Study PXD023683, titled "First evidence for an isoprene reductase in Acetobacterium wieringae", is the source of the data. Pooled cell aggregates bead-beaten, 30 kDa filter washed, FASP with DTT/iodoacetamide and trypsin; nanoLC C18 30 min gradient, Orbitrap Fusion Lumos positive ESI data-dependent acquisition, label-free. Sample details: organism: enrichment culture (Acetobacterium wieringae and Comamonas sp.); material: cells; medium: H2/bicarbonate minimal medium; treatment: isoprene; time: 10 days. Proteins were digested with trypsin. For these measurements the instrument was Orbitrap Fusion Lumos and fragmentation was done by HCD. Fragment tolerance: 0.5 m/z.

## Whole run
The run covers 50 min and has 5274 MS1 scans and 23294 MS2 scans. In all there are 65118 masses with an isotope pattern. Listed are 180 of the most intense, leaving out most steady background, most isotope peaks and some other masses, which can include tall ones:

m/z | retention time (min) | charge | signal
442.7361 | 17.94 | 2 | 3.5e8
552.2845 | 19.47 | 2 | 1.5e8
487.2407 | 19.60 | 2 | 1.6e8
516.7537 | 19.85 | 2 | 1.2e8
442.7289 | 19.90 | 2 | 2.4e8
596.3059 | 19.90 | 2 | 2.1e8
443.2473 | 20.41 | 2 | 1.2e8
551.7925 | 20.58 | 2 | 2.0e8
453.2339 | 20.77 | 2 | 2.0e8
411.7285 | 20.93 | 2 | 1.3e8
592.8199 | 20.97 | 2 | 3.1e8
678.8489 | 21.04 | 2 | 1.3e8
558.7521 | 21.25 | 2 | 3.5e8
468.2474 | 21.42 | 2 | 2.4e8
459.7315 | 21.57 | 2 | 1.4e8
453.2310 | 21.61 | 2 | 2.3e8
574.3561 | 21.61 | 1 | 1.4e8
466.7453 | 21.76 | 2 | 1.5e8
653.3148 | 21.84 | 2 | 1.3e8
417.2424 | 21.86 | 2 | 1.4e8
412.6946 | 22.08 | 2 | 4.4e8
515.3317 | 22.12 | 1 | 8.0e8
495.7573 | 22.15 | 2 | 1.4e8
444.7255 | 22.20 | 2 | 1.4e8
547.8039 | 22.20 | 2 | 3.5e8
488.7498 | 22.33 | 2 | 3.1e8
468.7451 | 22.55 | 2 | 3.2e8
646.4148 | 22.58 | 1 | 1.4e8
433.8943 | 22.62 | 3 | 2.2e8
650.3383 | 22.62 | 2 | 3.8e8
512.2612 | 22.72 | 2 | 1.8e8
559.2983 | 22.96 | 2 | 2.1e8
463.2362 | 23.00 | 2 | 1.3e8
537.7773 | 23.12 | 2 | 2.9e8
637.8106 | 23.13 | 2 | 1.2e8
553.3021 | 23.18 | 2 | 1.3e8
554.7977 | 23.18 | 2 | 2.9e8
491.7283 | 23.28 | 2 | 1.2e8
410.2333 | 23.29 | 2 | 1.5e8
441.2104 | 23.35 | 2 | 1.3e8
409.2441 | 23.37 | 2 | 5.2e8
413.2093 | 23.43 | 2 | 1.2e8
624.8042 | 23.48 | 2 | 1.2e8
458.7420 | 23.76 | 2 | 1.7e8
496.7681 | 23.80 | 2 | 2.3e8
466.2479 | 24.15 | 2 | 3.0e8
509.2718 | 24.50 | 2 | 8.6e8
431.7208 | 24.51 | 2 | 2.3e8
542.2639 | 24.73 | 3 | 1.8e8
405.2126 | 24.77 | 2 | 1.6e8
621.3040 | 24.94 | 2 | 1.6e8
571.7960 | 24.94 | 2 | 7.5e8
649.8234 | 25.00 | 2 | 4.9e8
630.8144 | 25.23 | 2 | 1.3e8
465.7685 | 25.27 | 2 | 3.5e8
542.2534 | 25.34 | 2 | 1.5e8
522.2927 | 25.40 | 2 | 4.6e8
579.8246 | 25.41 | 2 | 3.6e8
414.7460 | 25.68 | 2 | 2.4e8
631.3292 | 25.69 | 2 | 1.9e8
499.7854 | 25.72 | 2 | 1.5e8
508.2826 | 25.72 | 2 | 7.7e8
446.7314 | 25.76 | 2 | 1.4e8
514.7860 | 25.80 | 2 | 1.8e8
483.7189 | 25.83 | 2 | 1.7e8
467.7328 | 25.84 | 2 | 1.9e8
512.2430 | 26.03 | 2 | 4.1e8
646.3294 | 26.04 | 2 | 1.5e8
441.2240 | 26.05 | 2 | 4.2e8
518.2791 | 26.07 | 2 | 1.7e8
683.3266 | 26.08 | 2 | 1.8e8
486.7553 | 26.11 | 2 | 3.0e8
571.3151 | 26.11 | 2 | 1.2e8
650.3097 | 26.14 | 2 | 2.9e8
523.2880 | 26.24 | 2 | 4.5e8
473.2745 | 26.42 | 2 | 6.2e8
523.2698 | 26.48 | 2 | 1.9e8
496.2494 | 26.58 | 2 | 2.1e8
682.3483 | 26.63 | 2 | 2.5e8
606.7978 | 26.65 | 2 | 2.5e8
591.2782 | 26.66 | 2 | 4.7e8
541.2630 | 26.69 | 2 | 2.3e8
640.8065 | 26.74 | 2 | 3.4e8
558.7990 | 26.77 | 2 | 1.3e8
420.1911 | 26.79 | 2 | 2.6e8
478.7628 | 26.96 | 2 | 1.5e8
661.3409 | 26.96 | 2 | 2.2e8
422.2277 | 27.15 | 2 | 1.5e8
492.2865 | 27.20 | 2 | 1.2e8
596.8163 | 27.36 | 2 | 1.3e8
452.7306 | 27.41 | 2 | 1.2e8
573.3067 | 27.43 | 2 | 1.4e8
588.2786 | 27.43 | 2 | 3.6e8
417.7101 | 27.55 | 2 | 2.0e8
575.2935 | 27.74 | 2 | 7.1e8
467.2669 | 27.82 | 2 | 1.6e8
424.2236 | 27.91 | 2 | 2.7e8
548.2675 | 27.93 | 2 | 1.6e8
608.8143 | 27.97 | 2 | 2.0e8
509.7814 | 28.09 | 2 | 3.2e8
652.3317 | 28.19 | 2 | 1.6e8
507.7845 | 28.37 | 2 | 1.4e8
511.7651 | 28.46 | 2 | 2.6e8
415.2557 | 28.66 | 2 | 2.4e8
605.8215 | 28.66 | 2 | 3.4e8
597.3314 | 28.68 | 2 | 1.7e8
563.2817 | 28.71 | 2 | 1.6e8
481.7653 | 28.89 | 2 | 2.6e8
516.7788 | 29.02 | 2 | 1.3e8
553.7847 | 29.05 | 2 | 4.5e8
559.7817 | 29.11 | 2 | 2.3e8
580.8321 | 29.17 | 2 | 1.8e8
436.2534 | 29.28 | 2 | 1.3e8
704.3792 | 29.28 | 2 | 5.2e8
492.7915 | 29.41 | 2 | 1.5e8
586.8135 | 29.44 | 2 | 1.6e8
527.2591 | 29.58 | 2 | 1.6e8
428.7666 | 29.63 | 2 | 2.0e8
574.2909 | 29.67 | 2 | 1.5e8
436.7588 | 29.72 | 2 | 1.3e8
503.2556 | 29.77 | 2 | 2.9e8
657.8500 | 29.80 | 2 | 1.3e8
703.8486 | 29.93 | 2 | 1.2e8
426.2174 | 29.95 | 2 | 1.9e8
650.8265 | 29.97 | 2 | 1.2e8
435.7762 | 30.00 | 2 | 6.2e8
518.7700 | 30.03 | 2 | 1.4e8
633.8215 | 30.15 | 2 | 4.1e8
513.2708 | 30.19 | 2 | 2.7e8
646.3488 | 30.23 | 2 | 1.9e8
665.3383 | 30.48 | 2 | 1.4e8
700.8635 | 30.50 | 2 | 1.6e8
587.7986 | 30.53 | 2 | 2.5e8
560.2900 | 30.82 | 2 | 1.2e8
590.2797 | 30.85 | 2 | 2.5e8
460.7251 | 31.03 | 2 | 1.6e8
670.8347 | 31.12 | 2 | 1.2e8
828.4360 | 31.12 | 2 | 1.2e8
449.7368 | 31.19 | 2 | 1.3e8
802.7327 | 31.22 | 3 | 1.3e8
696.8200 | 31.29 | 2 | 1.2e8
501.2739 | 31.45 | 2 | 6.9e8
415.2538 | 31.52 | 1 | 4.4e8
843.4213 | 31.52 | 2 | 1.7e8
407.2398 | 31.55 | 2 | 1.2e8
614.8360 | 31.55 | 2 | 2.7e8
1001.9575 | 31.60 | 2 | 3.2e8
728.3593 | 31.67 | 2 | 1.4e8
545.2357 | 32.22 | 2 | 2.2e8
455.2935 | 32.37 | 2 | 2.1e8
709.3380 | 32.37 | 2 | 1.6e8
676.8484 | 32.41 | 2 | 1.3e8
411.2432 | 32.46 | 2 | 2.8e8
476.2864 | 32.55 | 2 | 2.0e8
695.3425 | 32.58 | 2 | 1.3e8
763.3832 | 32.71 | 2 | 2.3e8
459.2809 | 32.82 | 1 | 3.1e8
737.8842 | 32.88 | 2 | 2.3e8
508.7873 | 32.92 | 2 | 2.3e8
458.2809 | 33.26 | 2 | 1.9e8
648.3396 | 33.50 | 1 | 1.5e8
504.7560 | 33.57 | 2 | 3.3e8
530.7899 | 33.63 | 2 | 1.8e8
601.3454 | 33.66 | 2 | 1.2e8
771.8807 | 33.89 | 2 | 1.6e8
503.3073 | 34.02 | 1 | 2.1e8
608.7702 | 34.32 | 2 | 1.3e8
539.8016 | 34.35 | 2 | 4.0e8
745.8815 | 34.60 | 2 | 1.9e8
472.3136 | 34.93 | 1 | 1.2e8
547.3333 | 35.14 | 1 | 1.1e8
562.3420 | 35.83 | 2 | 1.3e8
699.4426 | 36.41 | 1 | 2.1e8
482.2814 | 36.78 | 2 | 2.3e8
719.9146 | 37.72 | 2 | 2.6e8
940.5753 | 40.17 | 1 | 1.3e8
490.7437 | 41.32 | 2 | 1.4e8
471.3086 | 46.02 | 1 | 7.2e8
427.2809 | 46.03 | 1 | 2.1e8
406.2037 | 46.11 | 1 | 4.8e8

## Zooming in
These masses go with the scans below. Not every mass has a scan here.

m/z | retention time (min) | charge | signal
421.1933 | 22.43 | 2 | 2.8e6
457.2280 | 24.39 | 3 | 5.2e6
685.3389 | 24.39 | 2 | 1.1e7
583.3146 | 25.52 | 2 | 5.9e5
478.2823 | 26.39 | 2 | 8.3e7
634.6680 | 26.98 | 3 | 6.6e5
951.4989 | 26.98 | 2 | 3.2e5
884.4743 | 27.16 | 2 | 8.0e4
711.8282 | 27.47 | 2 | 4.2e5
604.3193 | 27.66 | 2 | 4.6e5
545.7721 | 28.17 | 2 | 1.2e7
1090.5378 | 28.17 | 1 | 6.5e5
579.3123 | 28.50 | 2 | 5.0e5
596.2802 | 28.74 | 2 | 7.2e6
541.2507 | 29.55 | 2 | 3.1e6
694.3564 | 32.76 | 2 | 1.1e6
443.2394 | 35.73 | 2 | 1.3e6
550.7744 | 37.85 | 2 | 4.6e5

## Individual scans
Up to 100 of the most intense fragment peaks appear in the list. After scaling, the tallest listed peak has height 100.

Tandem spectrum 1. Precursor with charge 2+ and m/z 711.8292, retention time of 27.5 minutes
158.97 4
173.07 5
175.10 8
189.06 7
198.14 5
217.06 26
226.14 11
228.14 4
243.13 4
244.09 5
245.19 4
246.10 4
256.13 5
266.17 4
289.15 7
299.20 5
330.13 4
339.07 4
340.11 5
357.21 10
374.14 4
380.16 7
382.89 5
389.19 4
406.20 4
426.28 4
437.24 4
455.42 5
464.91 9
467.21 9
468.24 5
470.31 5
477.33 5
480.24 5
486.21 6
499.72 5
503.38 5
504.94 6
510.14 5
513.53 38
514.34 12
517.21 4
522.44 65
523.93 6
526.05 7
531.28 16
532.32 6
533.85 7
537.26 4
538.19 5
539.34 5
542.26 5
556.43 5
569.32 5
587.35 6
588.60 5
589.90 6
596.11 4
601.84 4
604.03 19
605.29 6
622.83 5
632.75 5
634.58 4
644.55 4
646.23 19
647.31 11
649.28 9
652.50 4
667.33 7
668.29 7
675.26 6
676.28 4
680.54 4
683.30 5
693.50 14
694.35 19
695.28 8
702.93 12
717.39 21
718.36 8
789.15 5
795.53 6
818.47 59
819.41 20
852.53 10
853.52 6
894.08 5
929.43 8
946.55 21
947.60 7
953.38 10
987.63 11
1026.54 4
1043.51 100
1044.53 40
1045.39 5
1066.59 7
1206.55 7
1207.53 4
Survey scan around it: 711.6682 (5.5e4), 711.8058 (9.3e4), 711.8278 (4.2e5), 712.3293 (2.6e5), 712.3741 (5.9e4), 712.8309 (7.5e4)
Peak identities: 175.10 [y1]; 189.06 [a2]; 217.06 [b2]; 289.15 [y2]; 380.16 [b3]; 464.91 [y8-18^2]; 477.33 [b4]; 513.53 [y9-18^2]; 522.44 [y9^2]; 531.28 [y4]; 532.32 [y4 iso1]; 604.03 [y10^2]; 605.29 [b5]; 646.23 [y5]; 702.93 [prec-18^2]; 717.39 [y6]; 718.36 [y6 iso1]; 818.47 [y7]; 819.41 [y7 iso1]; 929.43 [y8-17]; 946.55 [y8]; 947.60 [y8 iso1]; 1043.51 [y9]; 1044.53 [y9 iso1]; 1206.55 [y10]; 1207.53 [y10 iso1]
Likeliest peptide: SEYPQTADLENR (confidence 0.99)

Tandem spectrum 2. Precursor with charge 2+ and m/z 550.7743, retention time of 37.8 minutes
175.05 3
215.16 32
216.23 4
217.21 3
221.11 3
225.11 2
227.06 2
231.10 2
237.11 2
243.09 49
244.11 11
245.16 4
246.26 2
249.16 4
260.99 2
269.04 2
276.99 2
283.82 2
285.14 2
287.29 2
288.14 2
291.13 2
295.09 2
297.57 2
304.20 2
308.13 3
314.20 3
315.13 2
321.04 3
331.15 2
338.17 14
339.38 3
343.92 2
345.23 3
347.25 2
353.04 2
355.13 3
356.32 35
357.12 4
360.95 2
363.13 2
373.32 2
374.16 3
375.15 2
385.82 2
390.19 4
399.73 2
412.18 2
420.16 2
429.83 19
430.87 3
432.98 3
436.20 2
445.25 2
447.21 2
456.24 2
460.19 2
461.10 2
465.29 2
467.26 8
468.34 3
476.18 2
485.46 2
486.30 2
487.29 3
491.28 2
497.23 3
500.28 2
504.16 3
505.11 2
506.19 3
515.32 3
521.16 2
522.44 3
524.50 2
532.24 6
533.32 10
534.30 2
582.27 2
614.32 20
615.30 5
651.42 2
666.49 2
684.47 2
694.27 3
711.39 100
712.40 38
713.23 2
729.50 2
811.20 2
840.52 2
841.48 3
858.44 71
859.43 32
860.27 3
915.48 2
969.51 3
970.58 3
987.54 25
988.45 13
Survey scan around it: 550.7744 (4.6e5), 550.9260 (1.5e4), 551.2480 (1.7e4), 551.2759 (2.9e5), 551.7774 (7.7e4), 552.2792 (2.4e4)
Peak identities: 175.05 [y1]; 215.16 [a2]; 225.11 [b2-18]; 243.09 [b2]; 338.17 [y2]; 356.32 [y5^2]; 390.19 [b3]; 429.83 [y6^2]; 467.26 [y3]; 468.34 [y3 iso1]; 487.29 [b4]; 614.32 [y4]; 615.30 [y4 iso1]; 711.39 [y5]; 712.40 [y5 iso1]; 841.48 [y6-17]; 858.44 [y6]; 859.43 [y6 iso1]; 969.51 [y7-18]; 987.54 [y7]; 988.45 [y7 iso1]
Likeliest peptide: IEFPFEYR (confidence 0.99)

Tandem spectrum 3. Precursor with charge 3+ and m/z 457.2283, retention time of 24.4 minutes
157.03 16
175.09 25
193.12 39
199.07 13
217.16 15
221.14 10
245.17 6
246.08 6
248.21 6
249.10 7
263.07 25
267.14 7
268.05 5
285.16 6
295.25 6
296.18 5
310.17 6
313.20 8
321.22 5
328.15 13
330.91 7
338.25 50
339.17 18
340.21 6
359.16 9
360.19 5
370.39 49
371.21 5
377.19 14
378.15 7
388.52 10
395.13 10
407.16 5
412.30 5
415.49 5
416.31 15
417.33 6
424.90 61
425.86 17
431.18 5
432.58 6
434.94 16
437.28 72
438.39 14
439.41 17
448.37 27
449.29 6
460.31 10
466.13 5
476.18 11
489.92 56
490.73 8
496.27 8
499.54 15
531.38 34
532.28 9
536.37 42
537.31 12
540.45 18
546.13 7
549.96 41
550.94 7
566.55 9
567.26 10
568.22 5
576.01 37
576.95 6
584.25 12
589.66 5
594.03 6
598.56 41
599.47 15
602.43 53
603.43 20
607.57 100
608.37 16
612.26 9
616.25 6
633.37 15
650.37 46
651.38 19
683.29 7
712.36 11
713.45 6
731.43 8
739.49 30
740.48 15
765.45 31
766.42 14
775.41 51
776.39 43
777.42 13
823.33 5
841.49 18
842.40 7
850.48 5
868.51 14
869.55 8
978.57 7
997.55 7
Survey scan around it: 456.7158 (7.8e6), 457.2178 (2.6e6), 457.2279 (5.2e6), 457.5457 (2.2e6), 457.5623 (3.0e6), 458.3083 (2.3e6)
Peak identities: 157.03 [b2 or y1-18]; 175.09 [y1]; 246.08 [y2]; 359.16 [y3]; 370.39 [y7^2]; 434.94 [y8^2]; 460.31 [y4]; 499.54 [y9^2]; 531.38 [y5]; 532.28 [y5 iso1]; 549.96 [y10^2]; 598.56 [b12^2]; 602.43 [y6]; 603.43 [y6 iso1]; 607.57 [y11^2]; 739.49 [y7]; 740.48 [y7 iso1]; 868.51 [y8]; 869.55 [y8 iso1]; 997.55 [y9]
Likeliest peptide: GVDTEEHAATIAR (confidence 0.99)

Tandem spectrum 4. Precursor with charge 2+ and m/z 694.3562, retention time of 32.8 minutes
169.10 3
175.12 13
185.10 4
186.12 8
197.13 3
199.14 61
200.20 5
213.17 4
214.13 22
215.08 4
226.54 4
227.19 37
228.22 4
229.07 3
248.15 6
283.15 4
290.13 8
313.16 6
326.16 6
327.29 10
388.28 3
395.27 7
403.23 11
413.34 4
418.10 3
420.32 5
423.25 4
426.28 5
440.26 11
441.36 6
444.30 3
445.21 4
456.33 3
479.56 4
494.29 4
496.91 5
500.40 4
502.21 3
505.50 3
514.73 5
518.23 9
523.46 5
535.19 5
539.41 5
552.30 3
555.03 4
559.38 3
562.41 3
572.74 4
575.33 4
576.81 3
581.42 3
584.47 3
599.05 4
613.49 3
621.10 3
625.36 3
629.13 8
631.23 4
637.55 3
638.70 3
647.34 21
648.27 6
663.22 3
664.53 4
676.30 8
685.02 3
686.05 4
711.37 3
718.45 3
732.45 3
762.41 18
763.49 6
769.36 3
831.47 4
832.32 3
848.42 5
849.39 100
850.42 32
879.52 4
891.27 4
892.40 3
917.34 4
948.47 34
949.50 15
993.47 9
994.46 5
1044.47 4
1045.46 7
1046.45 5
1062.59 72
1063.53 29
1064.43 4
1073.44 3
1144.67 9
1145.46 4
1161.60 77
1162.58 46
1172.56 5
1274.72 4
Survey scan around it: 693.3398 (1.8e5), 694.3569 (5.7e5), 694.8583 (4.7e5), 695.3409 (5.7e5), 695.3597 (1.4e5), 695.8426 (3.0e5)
Peak identities: 175.12 [y1]; 199.14 [a2]; 227.19 [b2]; 290.13 [y2]; 403.23 [y3]; 423.25 [b4-17]; 440.26 [b4]; 518.23 [y4]; 539.41 [b5]; 647.34 [y5]; 648.27 [y5 iso1]; 762.41 [y6]; 763.49 [y6 iso1]; 849.39 [y7]; 850.42 [y7 iso1]; 948.47 [y8]; 949.50 [y8 iso1]; 1044.47 [y9-18]; 1045.46 [y9-17]; 1046.45 [y9-17 iso1]; 1062.59 [y9]; 1063.53 [y9 iso1]; 1161.60 [y10]; 1162.58 [y10 iso1]; 1274.72 [y11]
Likeliest peptide: LIVNVSDEDLDR (confidence 0.99)

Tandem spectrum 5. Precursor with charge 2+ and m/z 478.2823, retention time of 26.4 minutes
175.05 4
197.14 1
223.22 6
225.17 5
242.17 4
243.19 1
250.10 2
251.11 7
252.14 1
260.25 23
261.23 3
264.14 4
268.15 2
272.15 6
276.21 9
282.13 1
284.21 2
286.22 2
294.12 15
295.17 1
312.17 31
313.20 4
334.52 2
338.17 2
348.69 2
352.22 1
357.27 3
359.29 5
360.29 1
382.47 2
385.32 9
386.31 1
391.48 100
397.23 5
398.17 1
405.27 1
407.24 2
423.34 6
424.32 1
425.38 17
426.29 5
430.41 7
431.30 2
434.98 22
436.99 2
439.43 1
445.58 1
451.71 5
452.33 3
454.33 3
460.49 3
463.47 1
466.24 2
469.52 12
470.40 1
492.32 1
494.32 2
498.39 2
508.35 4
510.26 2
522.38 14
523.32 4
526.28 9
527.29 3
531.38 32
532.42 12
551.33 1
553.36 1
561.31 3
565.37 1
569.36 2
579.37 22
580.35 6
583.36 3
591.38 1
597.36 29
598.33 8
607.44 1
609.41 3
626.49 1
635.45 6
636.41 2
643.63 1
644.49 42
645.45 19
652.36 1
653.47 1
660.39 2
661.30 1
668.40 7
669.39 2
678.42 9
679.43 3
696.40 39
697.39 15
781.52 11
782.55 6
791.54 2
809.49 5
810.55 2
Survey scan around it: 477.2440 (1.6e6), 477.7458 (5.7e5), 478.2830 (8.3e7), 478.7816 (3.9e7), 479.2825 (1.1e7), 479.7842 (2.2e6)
Peak identities: 175.05 [b2]; 260.25 [y2]; 294.12 [b3-18]; 312.17 [b3]; 359.29 [y3]; 360.29 [y3 iso1]; 391.48 [y7^2]; 397.23 [a4]; 425.38 [b4]; 426.29 [b4 iso1]; 430.41 [y4]; 431.30 [y4 iso1]; 434.98 [y8^2]; 469.52 [prec-18^2]; 508.35 [b5-18]; 526.28 [b5]; 527.29 [b5 iso1]; 531.38 [y5]; 532.42 [y5 iso1]; 579.37 [b6-18]; 580.35 [b6-18 iso1]; 597.36 [b6]; 598.33 [b6 iso1]; 644.49 [y6]; 645.45 [y6 iso1]; 668.40 [a7]; 678.42 [b7-18]; 679.43 [b7-18 iso1]; 696.40 [b7]; 697.39 [b7 iso1]; 781.52 [y7]; 782.55 [y7 iso1]; 809.49 [b8]; 810.55 [b8 iso1]
Likeliest peptide: SSHITAVLK (confidence 0.99)

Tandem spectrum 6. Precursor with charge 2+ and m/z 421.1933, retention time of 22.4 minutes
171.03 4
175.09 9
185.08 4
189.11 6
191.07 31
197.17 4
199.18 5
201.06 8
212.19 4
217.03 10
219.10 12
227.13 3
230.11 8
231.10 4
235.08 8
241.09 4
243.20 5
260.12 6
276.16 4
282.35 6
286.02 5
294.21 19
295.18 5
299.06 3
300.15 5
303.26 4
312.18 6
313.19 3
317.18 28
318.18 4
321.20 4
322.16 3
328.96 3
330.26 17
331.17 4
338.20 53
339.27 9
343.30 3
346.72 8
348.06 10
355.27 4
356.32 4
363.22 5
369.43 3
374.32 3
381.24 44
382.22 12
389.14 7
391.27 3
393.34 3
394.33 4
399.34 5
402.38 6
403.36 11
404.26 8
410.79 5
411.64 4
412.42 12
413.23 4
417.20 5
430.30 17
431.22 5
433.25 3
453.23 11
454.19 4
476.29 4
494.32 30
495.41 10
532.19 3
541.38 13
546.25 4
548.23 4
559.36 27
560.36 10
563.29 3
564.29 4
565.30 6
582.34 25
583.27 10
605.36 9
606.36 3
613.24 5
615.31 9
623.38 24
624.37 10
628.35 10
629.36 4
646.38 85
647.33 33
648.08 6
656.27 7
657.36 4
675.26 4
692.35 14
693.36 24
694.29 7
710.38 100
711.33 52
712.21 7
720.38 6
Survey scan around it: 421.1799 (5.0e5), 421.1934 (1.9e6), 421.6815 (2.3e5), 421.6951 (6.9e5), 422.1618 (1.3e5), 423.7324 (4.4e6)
Peak identities: 191.07 [a2]; 219.10 [b2]; 276.16 [y2-18]; 294.21 [y2]; 348.06 [b3]; 363.22 [y3-18]; 381.24 [y3]; 382.22 [y3 iso1]; 412.42 [prec-18^2]; 476.29 [y4-18]; 494.32 [y4]; 495.41 [y4 iso1]; 548.23 [b5]; 605.36 [y5-18]; 623.38 [y5]; 624.37 [y5 iso1]; 692.35 [y6-18]; 693.36 [y6-17]; 694.29 [y6-17 iso1]; 710.38 [y6]; 711.33 [y6 iso1]
Likeliest peptide: MSEISM(+15.99)K (confidence 0.80); anything else (confidence 0.20)

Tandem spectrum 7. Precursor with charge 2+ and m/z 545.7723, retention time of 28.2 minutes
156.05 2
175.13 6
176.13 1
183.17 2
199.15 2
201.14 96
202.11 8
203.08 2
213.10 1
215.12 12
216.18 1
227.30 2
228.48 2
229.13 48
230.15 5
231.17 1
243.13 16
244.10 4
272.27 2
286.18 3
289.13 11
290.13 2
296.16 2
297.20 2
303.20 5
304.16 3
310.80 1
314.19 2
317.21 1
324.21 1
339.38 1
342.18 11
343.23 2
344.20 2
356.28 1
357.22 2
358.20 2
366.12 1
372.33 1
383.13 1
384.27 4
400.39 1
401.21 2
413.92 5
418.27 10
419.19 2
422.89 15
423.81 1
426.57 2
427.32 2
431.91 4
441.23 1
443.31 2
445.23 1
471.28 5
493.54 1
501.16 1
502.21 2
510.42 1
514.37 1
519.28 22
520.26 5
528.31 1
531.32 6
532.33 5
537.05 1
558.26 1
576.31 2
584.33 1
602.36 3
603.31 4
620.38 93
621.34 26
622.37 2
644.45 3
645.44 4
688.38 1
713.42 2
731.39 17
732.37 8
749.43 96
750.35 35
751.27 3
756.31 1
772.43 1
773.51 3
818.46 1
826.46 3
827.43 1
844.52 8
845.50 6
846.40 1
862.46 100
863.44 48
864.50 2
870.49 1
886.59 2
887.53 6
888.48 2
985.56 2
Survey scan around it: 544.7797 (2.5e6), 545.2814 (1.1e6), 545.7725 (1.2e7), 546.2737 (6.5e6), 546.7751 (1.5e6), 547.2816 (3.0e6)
Peak identities: 175.13 [y1]; 201.14 [a2]; 229.13 [b2]; 289.13 [y2]; 342.18 [b3]; 418.27 [y3]; 419.19 [y3 iso1]; 422.89 [y7-18^2]; 431.91 [y7^2]; 471.28 [b4]; 519.28 [y4]; 520.26 [y4 iso1]; 602.36 [y5-18]; 603.31 [y5-17]; 620.38 [y5]; 621.34 [y5 iso1]; 645.44 [a6]; 731.39 [y6-18]; 749.43 [y6]; 750.35 [y6 iso1]; 844.52 [y7-18]; 862.46 [y7]; 863.44 [y7 iso1]
Likeliest peptide: DILETTENR (confidence 0.99)

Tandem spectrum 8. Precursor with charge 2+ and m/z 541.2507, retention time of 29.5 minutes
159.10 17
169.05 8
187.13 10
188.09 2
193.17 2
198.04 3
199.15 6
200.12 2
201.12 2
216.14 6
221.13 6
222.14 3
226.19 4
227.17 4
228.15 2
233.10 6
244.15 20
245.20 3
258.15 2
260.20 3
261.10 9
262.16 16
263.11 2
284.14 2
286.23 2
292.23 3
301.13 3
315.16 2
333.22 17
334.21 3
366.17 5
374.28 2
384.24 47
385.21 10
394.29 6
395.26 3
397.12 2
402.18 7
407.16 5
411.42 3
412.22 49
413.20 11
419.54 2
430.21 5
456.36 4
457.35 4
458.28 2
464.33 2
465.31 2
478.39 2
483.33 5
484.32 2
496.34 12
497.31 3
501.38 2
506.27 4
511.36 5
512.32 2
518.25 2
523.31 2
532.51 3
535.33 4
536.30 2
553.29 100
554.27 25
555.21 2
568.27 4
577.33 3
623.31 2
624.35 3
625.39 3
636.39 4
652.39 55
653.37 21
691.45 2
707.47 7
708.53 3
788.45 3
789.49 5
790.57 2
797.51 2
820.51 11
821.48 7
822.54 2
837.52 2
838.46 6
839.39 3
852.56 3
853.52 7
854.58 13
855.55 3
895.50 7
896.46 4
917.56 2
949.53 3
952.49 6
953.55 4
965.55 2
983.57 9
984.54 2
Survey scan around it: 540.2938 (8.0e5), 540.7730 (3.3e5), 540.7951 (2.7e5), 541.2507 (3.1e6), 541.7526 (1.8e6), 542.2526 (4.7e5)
Peak identities: 169.05 [b2-18]; 187.13 [b2]; 216.14 [a3]; 226.19 [b3-18]; 244.15 [b3]; 262.16 [y2]; 333.22 [y3]; 402.18 [a4]; 412.22 [b4-18]; 413.20 [b4-18 iso1]; 430.21 [b4]; 496.34 [y4]; 497.31 [y4 iso1]; 511.36 [b5-18]; 512.32 [b5-18 iso1]; 535.33 [y5-18]; 553.29 [y5]; 554.27 [y5 iso1]; 568.27 [b6-18]; 652.39 [y6]; 653.37 [y6 iso1]; 820.51 [b8]; 838.46 [y7]; 839.39 [y7 iso1]; 895.50 [y8]; 896.46 [y8 iso1]; 952.49 [y9]; 953.55 [y9 iso1]
Likeliest peptide: EGGWVGYADK (confidence 0.99)

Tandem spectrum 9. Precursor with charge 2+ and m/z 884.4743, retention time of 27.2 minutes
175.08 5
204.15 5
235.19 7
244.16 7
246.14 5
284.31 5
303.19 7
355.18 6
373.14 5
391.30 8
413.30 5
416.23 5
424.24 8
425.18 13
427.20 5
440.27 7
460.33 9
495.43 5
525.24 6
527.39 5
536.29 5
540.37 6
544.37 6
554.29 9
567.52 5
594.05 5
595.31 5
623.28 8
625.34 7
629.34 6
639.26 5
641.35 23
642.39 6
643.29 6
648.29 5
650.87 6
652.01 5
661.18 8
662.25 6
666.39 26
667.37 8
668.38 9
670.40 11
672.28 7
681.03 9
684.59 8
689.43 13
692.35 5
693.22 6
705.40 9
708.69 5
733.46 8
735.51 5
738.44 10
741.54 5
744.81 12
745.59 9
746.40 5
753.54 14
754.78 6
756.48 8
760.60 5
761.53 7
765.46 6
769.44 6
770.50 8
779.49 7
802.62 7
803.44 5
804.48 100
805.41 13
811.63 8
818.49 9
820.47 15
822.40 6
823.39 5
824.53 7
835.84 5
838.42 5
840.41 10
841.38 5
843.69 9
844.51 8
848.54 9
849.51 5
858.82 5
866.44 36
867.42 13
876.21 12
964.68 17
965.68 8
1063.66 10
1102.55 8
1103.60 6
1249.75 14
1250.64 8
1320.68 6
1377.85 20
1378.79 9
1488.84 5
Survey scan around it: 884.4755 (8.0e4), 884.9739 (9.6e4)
Peak identities: 204.15 [y2]; 235.19 [a2]; 303.19 [y3]; 391.30 [b3]; 440.27 [y4]; 661.18 [y13^2]; 666.39 [y6]; 667.37 [y6 iso1]; 689.43 [y14^2]; 705.40 [b7]; 733.46 [b14^2]; 753.54 [y15^2]; 761.53 [y7-18]; 779.49 [y7]; 804.48 [b8]; 805.41 [b8 iso1]; 964.68 [y9]; 965.68 [y9 iso1]; 1063.66 [y10]; 1249.75 [y12]; 1250.64 [y12 iso1]; 1377.85 [y14]; 1378.79 [y14 iso1]; 1488.84 [y15-17]
Likeliest peptide: YVQGAGEVGKLPEHVGK (confidence 0.99)

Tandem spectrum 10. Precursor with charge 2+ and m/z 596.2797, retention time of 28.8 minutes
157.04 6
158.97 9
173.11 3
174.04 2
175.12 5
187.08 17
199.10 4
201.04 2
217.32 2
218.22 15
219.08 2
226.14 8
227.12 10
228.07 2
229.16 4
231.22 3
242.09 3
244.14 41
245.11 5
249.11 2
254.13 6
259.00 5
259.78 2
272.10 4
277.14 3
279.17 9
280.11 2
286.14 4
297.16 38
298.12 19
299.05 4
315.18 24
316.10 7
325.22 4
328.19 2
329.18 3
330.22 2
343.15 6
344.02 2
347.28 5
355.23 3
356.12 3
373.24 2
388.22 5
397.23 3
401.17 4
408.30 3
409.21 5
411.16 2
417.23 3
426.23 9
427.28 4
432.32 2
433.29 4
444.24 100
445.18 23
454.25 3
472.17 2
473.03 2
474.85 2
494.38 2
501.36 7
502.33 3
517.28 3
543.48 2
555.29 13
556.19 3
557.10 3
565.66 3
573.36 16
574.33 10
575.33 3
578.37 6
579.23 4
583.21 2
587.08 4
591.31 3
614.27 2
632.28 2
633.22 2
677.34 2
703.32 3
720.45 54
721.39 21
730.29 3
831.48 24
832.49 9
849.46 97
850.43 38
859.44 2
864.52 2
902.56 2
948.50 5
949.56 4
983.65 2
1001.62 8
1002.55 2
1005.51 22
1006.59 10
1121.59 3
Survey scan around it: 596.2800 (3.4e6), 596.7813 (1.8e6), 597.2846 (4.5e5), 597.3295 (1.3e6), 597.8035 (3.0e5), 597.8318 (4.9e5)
Peak identities: 187.08 [b2]; 218.22 [y2]; 226.14 [b3-18]; 227.12 [b3-17]; 244.14 [b3]; 315.18 [a4]; 325.22 [b4-18]; 343.15 [b4]; 347.28 [y3]; 426.23 [y4-18]; 444.24 [y4]; 445.18 [y4 iso1]; 454.25 [b5-18]; 472.17 [b5]; 555.29 [y5-18]; 556.19 [y5-18 iso1]; 573.36 [y5]; 720.45 [y6]; 721.39 [y6 iso1]; 730.29 [b7-18]; 831.48 [y7-18]; 832.49 [y7-18 iso1]; 849.46 [y7]; 850.43 [y7 iso1]; 948.50 [y8]; 1005.51 [y9]; 1006.59 [y9 iso1]
Likeliest peptide: ADGVEFEPEAK (confidence 0.99)

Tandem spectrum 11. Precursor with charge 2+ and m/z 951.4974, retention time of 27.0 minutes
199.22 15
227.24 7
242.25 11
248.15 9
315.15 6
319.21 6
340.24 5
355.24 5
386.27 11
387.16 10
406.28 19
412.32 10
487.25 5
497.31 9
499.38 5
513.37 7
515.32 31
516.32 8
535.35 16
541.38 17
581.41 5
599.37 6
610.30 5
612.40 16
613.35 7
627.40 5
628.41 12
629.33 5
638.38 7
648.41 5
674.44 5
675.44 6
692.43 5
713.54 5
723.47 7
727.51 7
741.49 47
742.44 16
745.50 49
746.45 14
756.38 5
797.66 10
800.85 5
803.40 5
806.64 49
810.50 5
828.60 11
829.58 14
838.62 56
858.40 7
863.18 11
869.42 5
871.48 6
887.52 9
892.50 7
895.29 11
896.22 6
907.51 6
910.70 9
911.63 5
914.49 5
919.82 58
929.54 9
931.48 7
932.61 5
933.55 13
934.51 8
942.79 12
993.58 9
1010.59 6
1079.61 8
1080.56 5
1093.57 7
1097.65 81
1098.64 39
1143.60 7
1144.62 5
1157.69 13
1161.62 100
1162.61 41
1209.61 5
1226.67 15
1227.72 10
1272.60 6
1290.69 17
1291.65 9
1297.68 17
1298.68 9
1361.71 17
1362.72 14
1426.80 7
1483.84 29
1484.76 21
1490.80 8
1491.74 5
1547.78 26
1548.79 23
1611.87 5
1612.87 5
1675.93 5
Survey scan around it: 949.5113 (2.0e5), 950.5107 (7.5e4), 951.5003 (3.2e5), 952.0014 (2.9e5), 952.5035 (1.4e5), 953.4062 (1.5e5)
Peak identities: 199.22 [a2]; 227.24 [b2]; 248.15 [y2]; 319.21 [y3]; 355.24 [b3]; 406.28 [y4]; 412.32 [b4]; 513.37 [a5]; 535.35 [y5]; 541.38 [b5]; 581.41 [y11^2]; 612.40 [b6]; 613.35 [b6 iso1]; 648.41 [y6]; 713.54 [a7]; 723.47 [b7-18]; 727.51 [y7-18]; 741.49 [b7]; 742.44 [b7 iso1]; 745.50 [y7]; 746.45 [y7 iso1]; 810.50 [a8]; 829.58 [y16-18^2]; 838.62 [y16^2 or b8]; 895.29 [y17^2]; 942.79 [prec-18^2]; 993.58 [y9]; 1010.59 [b10]; 1143.60 [y11-18]; 1157.69 [b11]; 1161.62 [y11]; 1162.61 [y11 iso1]; 1226.67 [a12]; 1272.60 [y12-18]; 1290.69 [y12]; 1291.65 [y12 iso1]; 1361.71 [y13]; 1362.72 [y13 iso1]; 1490.80 [y14]; 1491.74 [y14 iso1]; 1547.78 [y15]; 1548.79 [y15 iso1]; 1675.93 [y16]
Likeliest peptide: ILKGEAEPATM(+15.99)PIESATK (confidence 0.99)

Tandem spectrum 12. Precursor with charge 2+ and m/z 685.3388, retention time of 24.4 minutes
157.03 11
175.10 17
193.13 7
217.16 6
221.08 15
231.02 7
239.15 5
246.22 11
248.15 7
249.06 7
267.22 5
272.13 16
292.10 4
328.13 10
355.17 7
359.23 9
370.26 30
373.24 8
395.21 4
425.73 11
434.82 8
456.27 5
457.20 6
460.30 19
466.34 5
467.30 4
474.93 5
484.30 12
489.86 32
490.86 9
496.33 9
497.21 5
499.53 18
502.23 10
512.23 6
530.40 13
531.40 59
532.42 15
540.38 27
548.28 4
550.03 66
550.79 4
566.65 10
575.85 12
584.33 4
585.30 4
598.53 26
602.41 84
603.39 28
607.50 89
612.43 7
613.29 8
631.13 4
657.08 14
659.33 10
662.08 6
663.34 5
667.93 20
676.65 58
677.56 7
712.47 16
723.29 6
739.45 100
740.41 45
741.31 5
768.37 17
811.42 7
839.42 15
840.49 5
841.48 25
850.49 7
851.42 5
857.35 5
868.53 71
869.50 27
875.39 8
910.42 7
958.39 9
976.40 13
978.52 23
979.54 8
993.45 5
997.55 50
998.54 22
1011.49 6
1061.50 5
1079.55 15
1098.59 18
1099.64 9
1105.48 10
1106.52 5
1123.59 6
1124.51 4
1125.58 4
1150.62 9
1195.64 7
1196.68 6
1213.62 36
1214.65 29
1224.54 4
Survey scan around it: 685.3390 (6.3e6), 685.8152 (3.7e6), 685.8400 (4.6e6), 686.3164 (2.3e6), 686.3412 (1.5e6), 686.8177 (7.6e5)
The same neutral mass as scan 3, in a different charge state and at about the same time. The peaks in common include scan 3's y7, y7^2, y8, y8^2, y9, y9^2, y10^2 and y11^2.
Peak identities: 175.10 [y1]; 246.22 [y2]; 272.13 [b3]; 355.17 [b4-18]; 359.23 [y3]; 370.26 [y7^2]; 373.24 [b4]; 434.82 [y8^2]; 460.30 [y4]; 484.30 [b5-18]; 499.53 [y9^2]; 502.23 [b5]; 531.40 [y5]; 532.42 [y5 iso1]; 550.03 [y10^2]; 584.33 [y6-18]; 598.53 [b12^2 or y11-18^2]; 602.41 [y6]; 603.39 [y6 iso1]; 607.50 [y11^2]; 613.29 [b6-18]; 657.08 [y12^2]; 676.65 [prec-18^2]; 739.45 [y7]; 740.41 [y7 iso1]; 768.37 [b7]; 811.42 [a8]; 839.42 [b8]; 840.49 [b8 iso1]; 850.49 [y8-18]; 868.53 [y8]; 869.50 [y8 iso1]; 910.42 [b9]; 993.45 [b10-18]; 997.55 [y9]; 998.54 [y9 iso1]; 1011.49 [b10]; 1098.59 [y10]; 1099.64 [y10 iso1]; 1213.62 [y11]; 1214.65 [y11 iso1]
Likeliest peptide: GVDTEEHAATIAR (confidence 0.99)

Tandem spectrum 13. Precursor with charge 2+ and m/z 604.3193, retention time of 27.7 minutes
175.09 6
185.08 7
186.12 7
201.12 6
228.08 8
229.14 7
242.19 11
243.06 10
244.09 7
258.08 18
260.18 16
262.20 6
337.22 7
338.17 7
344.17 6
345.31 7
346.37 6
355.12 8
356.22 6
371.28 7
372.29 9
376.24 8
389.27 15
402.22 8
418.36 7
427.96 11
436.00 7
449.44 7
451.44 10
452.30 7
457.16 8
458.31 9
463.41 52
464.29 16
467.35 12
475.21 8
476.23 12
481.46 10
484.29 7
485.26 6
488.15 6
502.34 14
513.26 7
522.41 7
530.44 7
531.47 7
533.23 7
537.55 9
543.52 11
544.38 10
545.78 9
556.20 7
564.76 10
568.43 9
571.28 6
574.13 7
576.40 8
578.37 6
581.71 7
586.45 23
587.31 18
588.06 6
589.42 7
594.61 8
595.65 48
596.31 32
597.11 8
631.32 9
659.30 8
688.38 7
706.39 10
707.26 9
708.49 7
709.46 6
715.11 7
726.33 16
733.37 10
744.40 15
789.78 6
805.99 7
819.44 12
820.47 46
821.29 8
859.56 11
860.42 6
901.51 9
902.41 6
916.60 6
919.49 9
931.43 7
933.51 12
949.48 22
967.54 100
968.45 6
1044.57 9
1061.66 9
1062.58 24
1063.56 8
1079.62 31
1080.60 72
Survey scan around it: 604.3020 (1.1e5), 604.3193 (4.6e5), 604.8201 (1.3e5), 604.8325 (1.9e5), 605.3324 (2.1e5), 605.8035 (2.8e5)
Peak identities: 371.28 [y3-18]; 389.27 [y3]; 464.29 [b4]; 484.29 [y4-18]; 502.34 [y4]; 595.65 [prec-18^2]; 631.32 [y5]; 688.38 [b6-18]; 706.39 [b6]; 744.40 [y6]; 819.44 [b7]; 859.56 [y7]; 860.42 [y7 iso1]; 933.51 [b8]; 1044.57 [b9-17]; 1061.66 [b9]; 1062.58 [y9-17]; 1063.56 [y9-17 iso1]; 1079.62 [y9]
Likeliest peptide: KGYDLELNQK (confidence 0.99)

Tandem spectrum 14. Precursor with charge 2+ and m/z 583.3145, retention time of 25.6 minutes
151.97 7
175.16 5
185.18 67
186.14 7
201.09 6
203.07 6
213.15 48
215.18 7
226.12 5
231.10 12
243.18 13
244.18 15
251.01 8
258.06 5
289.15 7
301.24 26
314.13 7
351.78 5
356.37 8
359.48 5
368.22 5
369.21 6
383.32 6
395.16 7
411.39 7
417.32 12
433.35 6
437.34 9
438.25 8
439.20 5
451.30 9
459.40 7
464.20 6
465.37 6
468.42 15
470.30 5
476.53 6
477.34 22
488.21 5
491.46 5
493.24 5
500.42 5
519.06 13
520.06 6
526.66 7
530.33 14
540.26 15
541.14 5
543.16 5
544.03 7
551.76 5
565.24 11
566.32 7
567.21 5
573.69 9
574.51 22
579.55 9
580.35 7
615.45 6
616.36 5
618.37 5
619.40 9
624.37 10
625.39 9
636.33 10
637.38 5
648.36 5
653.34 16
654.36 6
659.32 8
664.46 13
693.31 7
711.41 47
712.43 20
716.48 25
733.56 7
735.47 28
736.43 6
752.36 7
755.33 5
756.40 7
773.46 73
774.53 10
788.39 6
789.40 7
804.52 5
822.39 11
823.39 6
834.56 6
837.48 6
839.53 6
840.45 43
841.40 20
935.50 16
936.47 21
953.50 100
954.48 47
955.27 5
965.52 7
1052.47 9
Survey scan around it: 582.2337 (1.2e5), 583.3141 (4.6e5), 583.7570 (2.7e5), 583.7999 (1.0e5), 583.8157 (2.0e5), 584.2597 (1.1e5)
Peak identities: 185.18 [a2]; 213.15 [b2]; 301.24 [y3]; 437.34 [b4-18]; 438.25 [y4]; 468.42 [y9-18^2]; 477.34 [y9^2]; 574.51 [prec-18^2]; 624.37 [y6]; 693.31 [y7-18]; 711.41 [y7]; 712.43 [y7 iso1]; 822.39 [y8-18]; 837.48 [a8]; 840.45 [y8]; 841.40 [y8 iso1]; 935.50 [y9-18]; 936.47 [y9-17]; 953.50 [y9]; 954.48 [y9 iso1]; 1052.47 [y10]
Likeliest peptide: LVLESGEHPGK (confidence 0.95)

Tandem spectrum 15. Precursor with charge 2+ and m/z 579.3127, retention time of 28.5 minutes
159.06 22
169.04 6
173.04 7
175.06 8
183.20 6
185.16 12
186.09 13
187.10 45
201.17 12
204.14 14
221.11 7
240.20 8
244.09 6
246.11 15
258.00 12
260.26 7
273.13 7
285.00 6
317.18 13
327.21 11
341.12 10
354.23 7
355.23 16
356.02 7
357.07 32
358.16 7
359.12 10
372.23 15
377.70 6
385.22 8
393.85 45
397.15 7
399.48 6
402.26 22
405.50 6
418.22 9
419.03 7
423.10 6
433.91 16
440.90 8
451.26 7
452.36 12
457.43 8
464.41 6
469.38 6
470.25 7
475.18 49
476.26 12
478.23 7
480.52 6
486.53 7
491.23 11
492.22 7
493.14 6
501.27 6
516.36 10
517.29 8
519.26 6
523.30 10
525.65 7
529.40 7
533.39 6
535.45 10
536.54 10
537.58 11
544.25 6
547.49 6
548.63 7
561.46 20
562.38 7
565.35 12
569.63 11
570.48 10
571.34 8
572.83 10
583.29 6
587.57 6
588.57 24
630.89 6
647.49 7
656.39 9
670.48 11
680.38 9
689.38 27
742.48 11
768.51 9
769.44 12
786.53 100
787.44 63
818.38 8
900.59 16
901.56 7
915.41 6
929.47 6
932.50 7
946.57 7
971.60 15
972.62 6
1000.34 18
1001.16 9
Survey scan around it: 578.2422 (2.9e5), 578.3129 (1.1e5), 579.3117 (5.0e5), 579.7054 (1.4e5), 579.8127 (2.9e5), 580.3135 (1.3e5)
Peak identities: 159.06 [a2]; 169.04 [b2-18]; 186.09 [y2-18]; 187.10 [b2]; 204.14 [y2]; 240.20 [b3-18]; 258.00 [b3]; 317.18 [y3]; 354.23 [b4-18]; 355.23 [b4-17]; 372.23 [b4]; 393.85 [y8^2]; 418.22 [y4]; 451.26 [b5-18]; 469.38 [b5]; 475.18 [y5]; 476.26 [y5 iso1]; 588.57 [y6]; 689.38 [y7]; 768.51 [y8-18]; 769.44 [y8-17]; 786.53 [y8]; 787.44 [y8 iso1]; 900.59 [y9]; 901.56 [y9 iso1]; 971.60 [y10]; 972.62 [y10 iso1]
Likeliest peptide: GEANPTIGTLGK (confidence 0.99)

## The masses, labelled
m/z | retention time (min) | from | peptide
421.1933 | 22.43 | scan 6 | MSEISM(+15.99)K (uncertain)
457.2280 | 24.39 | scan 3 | GVDTEEHAATIAR
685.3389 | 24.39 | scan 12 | GVDTEEHAATIAR
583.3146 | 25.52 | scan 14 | LVLESGEHPGK
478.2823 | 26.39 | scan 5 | SSHITAVLK
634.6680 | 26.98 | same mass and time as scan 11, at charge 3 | ILKGEAEPATM(+15.99)PIESATK
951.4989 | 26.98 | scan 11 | ILKGEAEPATM(+15.99)PIESATK
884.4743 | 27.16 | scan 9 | YVQGAGEVGKLPEHVGK
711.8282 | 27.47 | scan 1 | SEYPQTADLENR
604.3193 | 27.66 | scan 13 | KGYDLELNQK
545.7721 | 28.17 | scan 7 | DILETTENR
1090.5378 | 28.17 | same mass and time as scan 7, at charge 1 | DILETTENR
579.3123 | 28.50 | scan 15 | GEANPTIGTLGK
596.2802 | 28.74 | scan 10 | ADGVEFEPEAK
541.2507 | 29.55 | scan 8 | EGGWVGYADK
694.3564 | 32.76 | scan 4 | LIVNVSDEDLDR
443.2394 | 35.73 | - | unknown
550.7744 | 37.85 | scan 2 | IEFPFEYR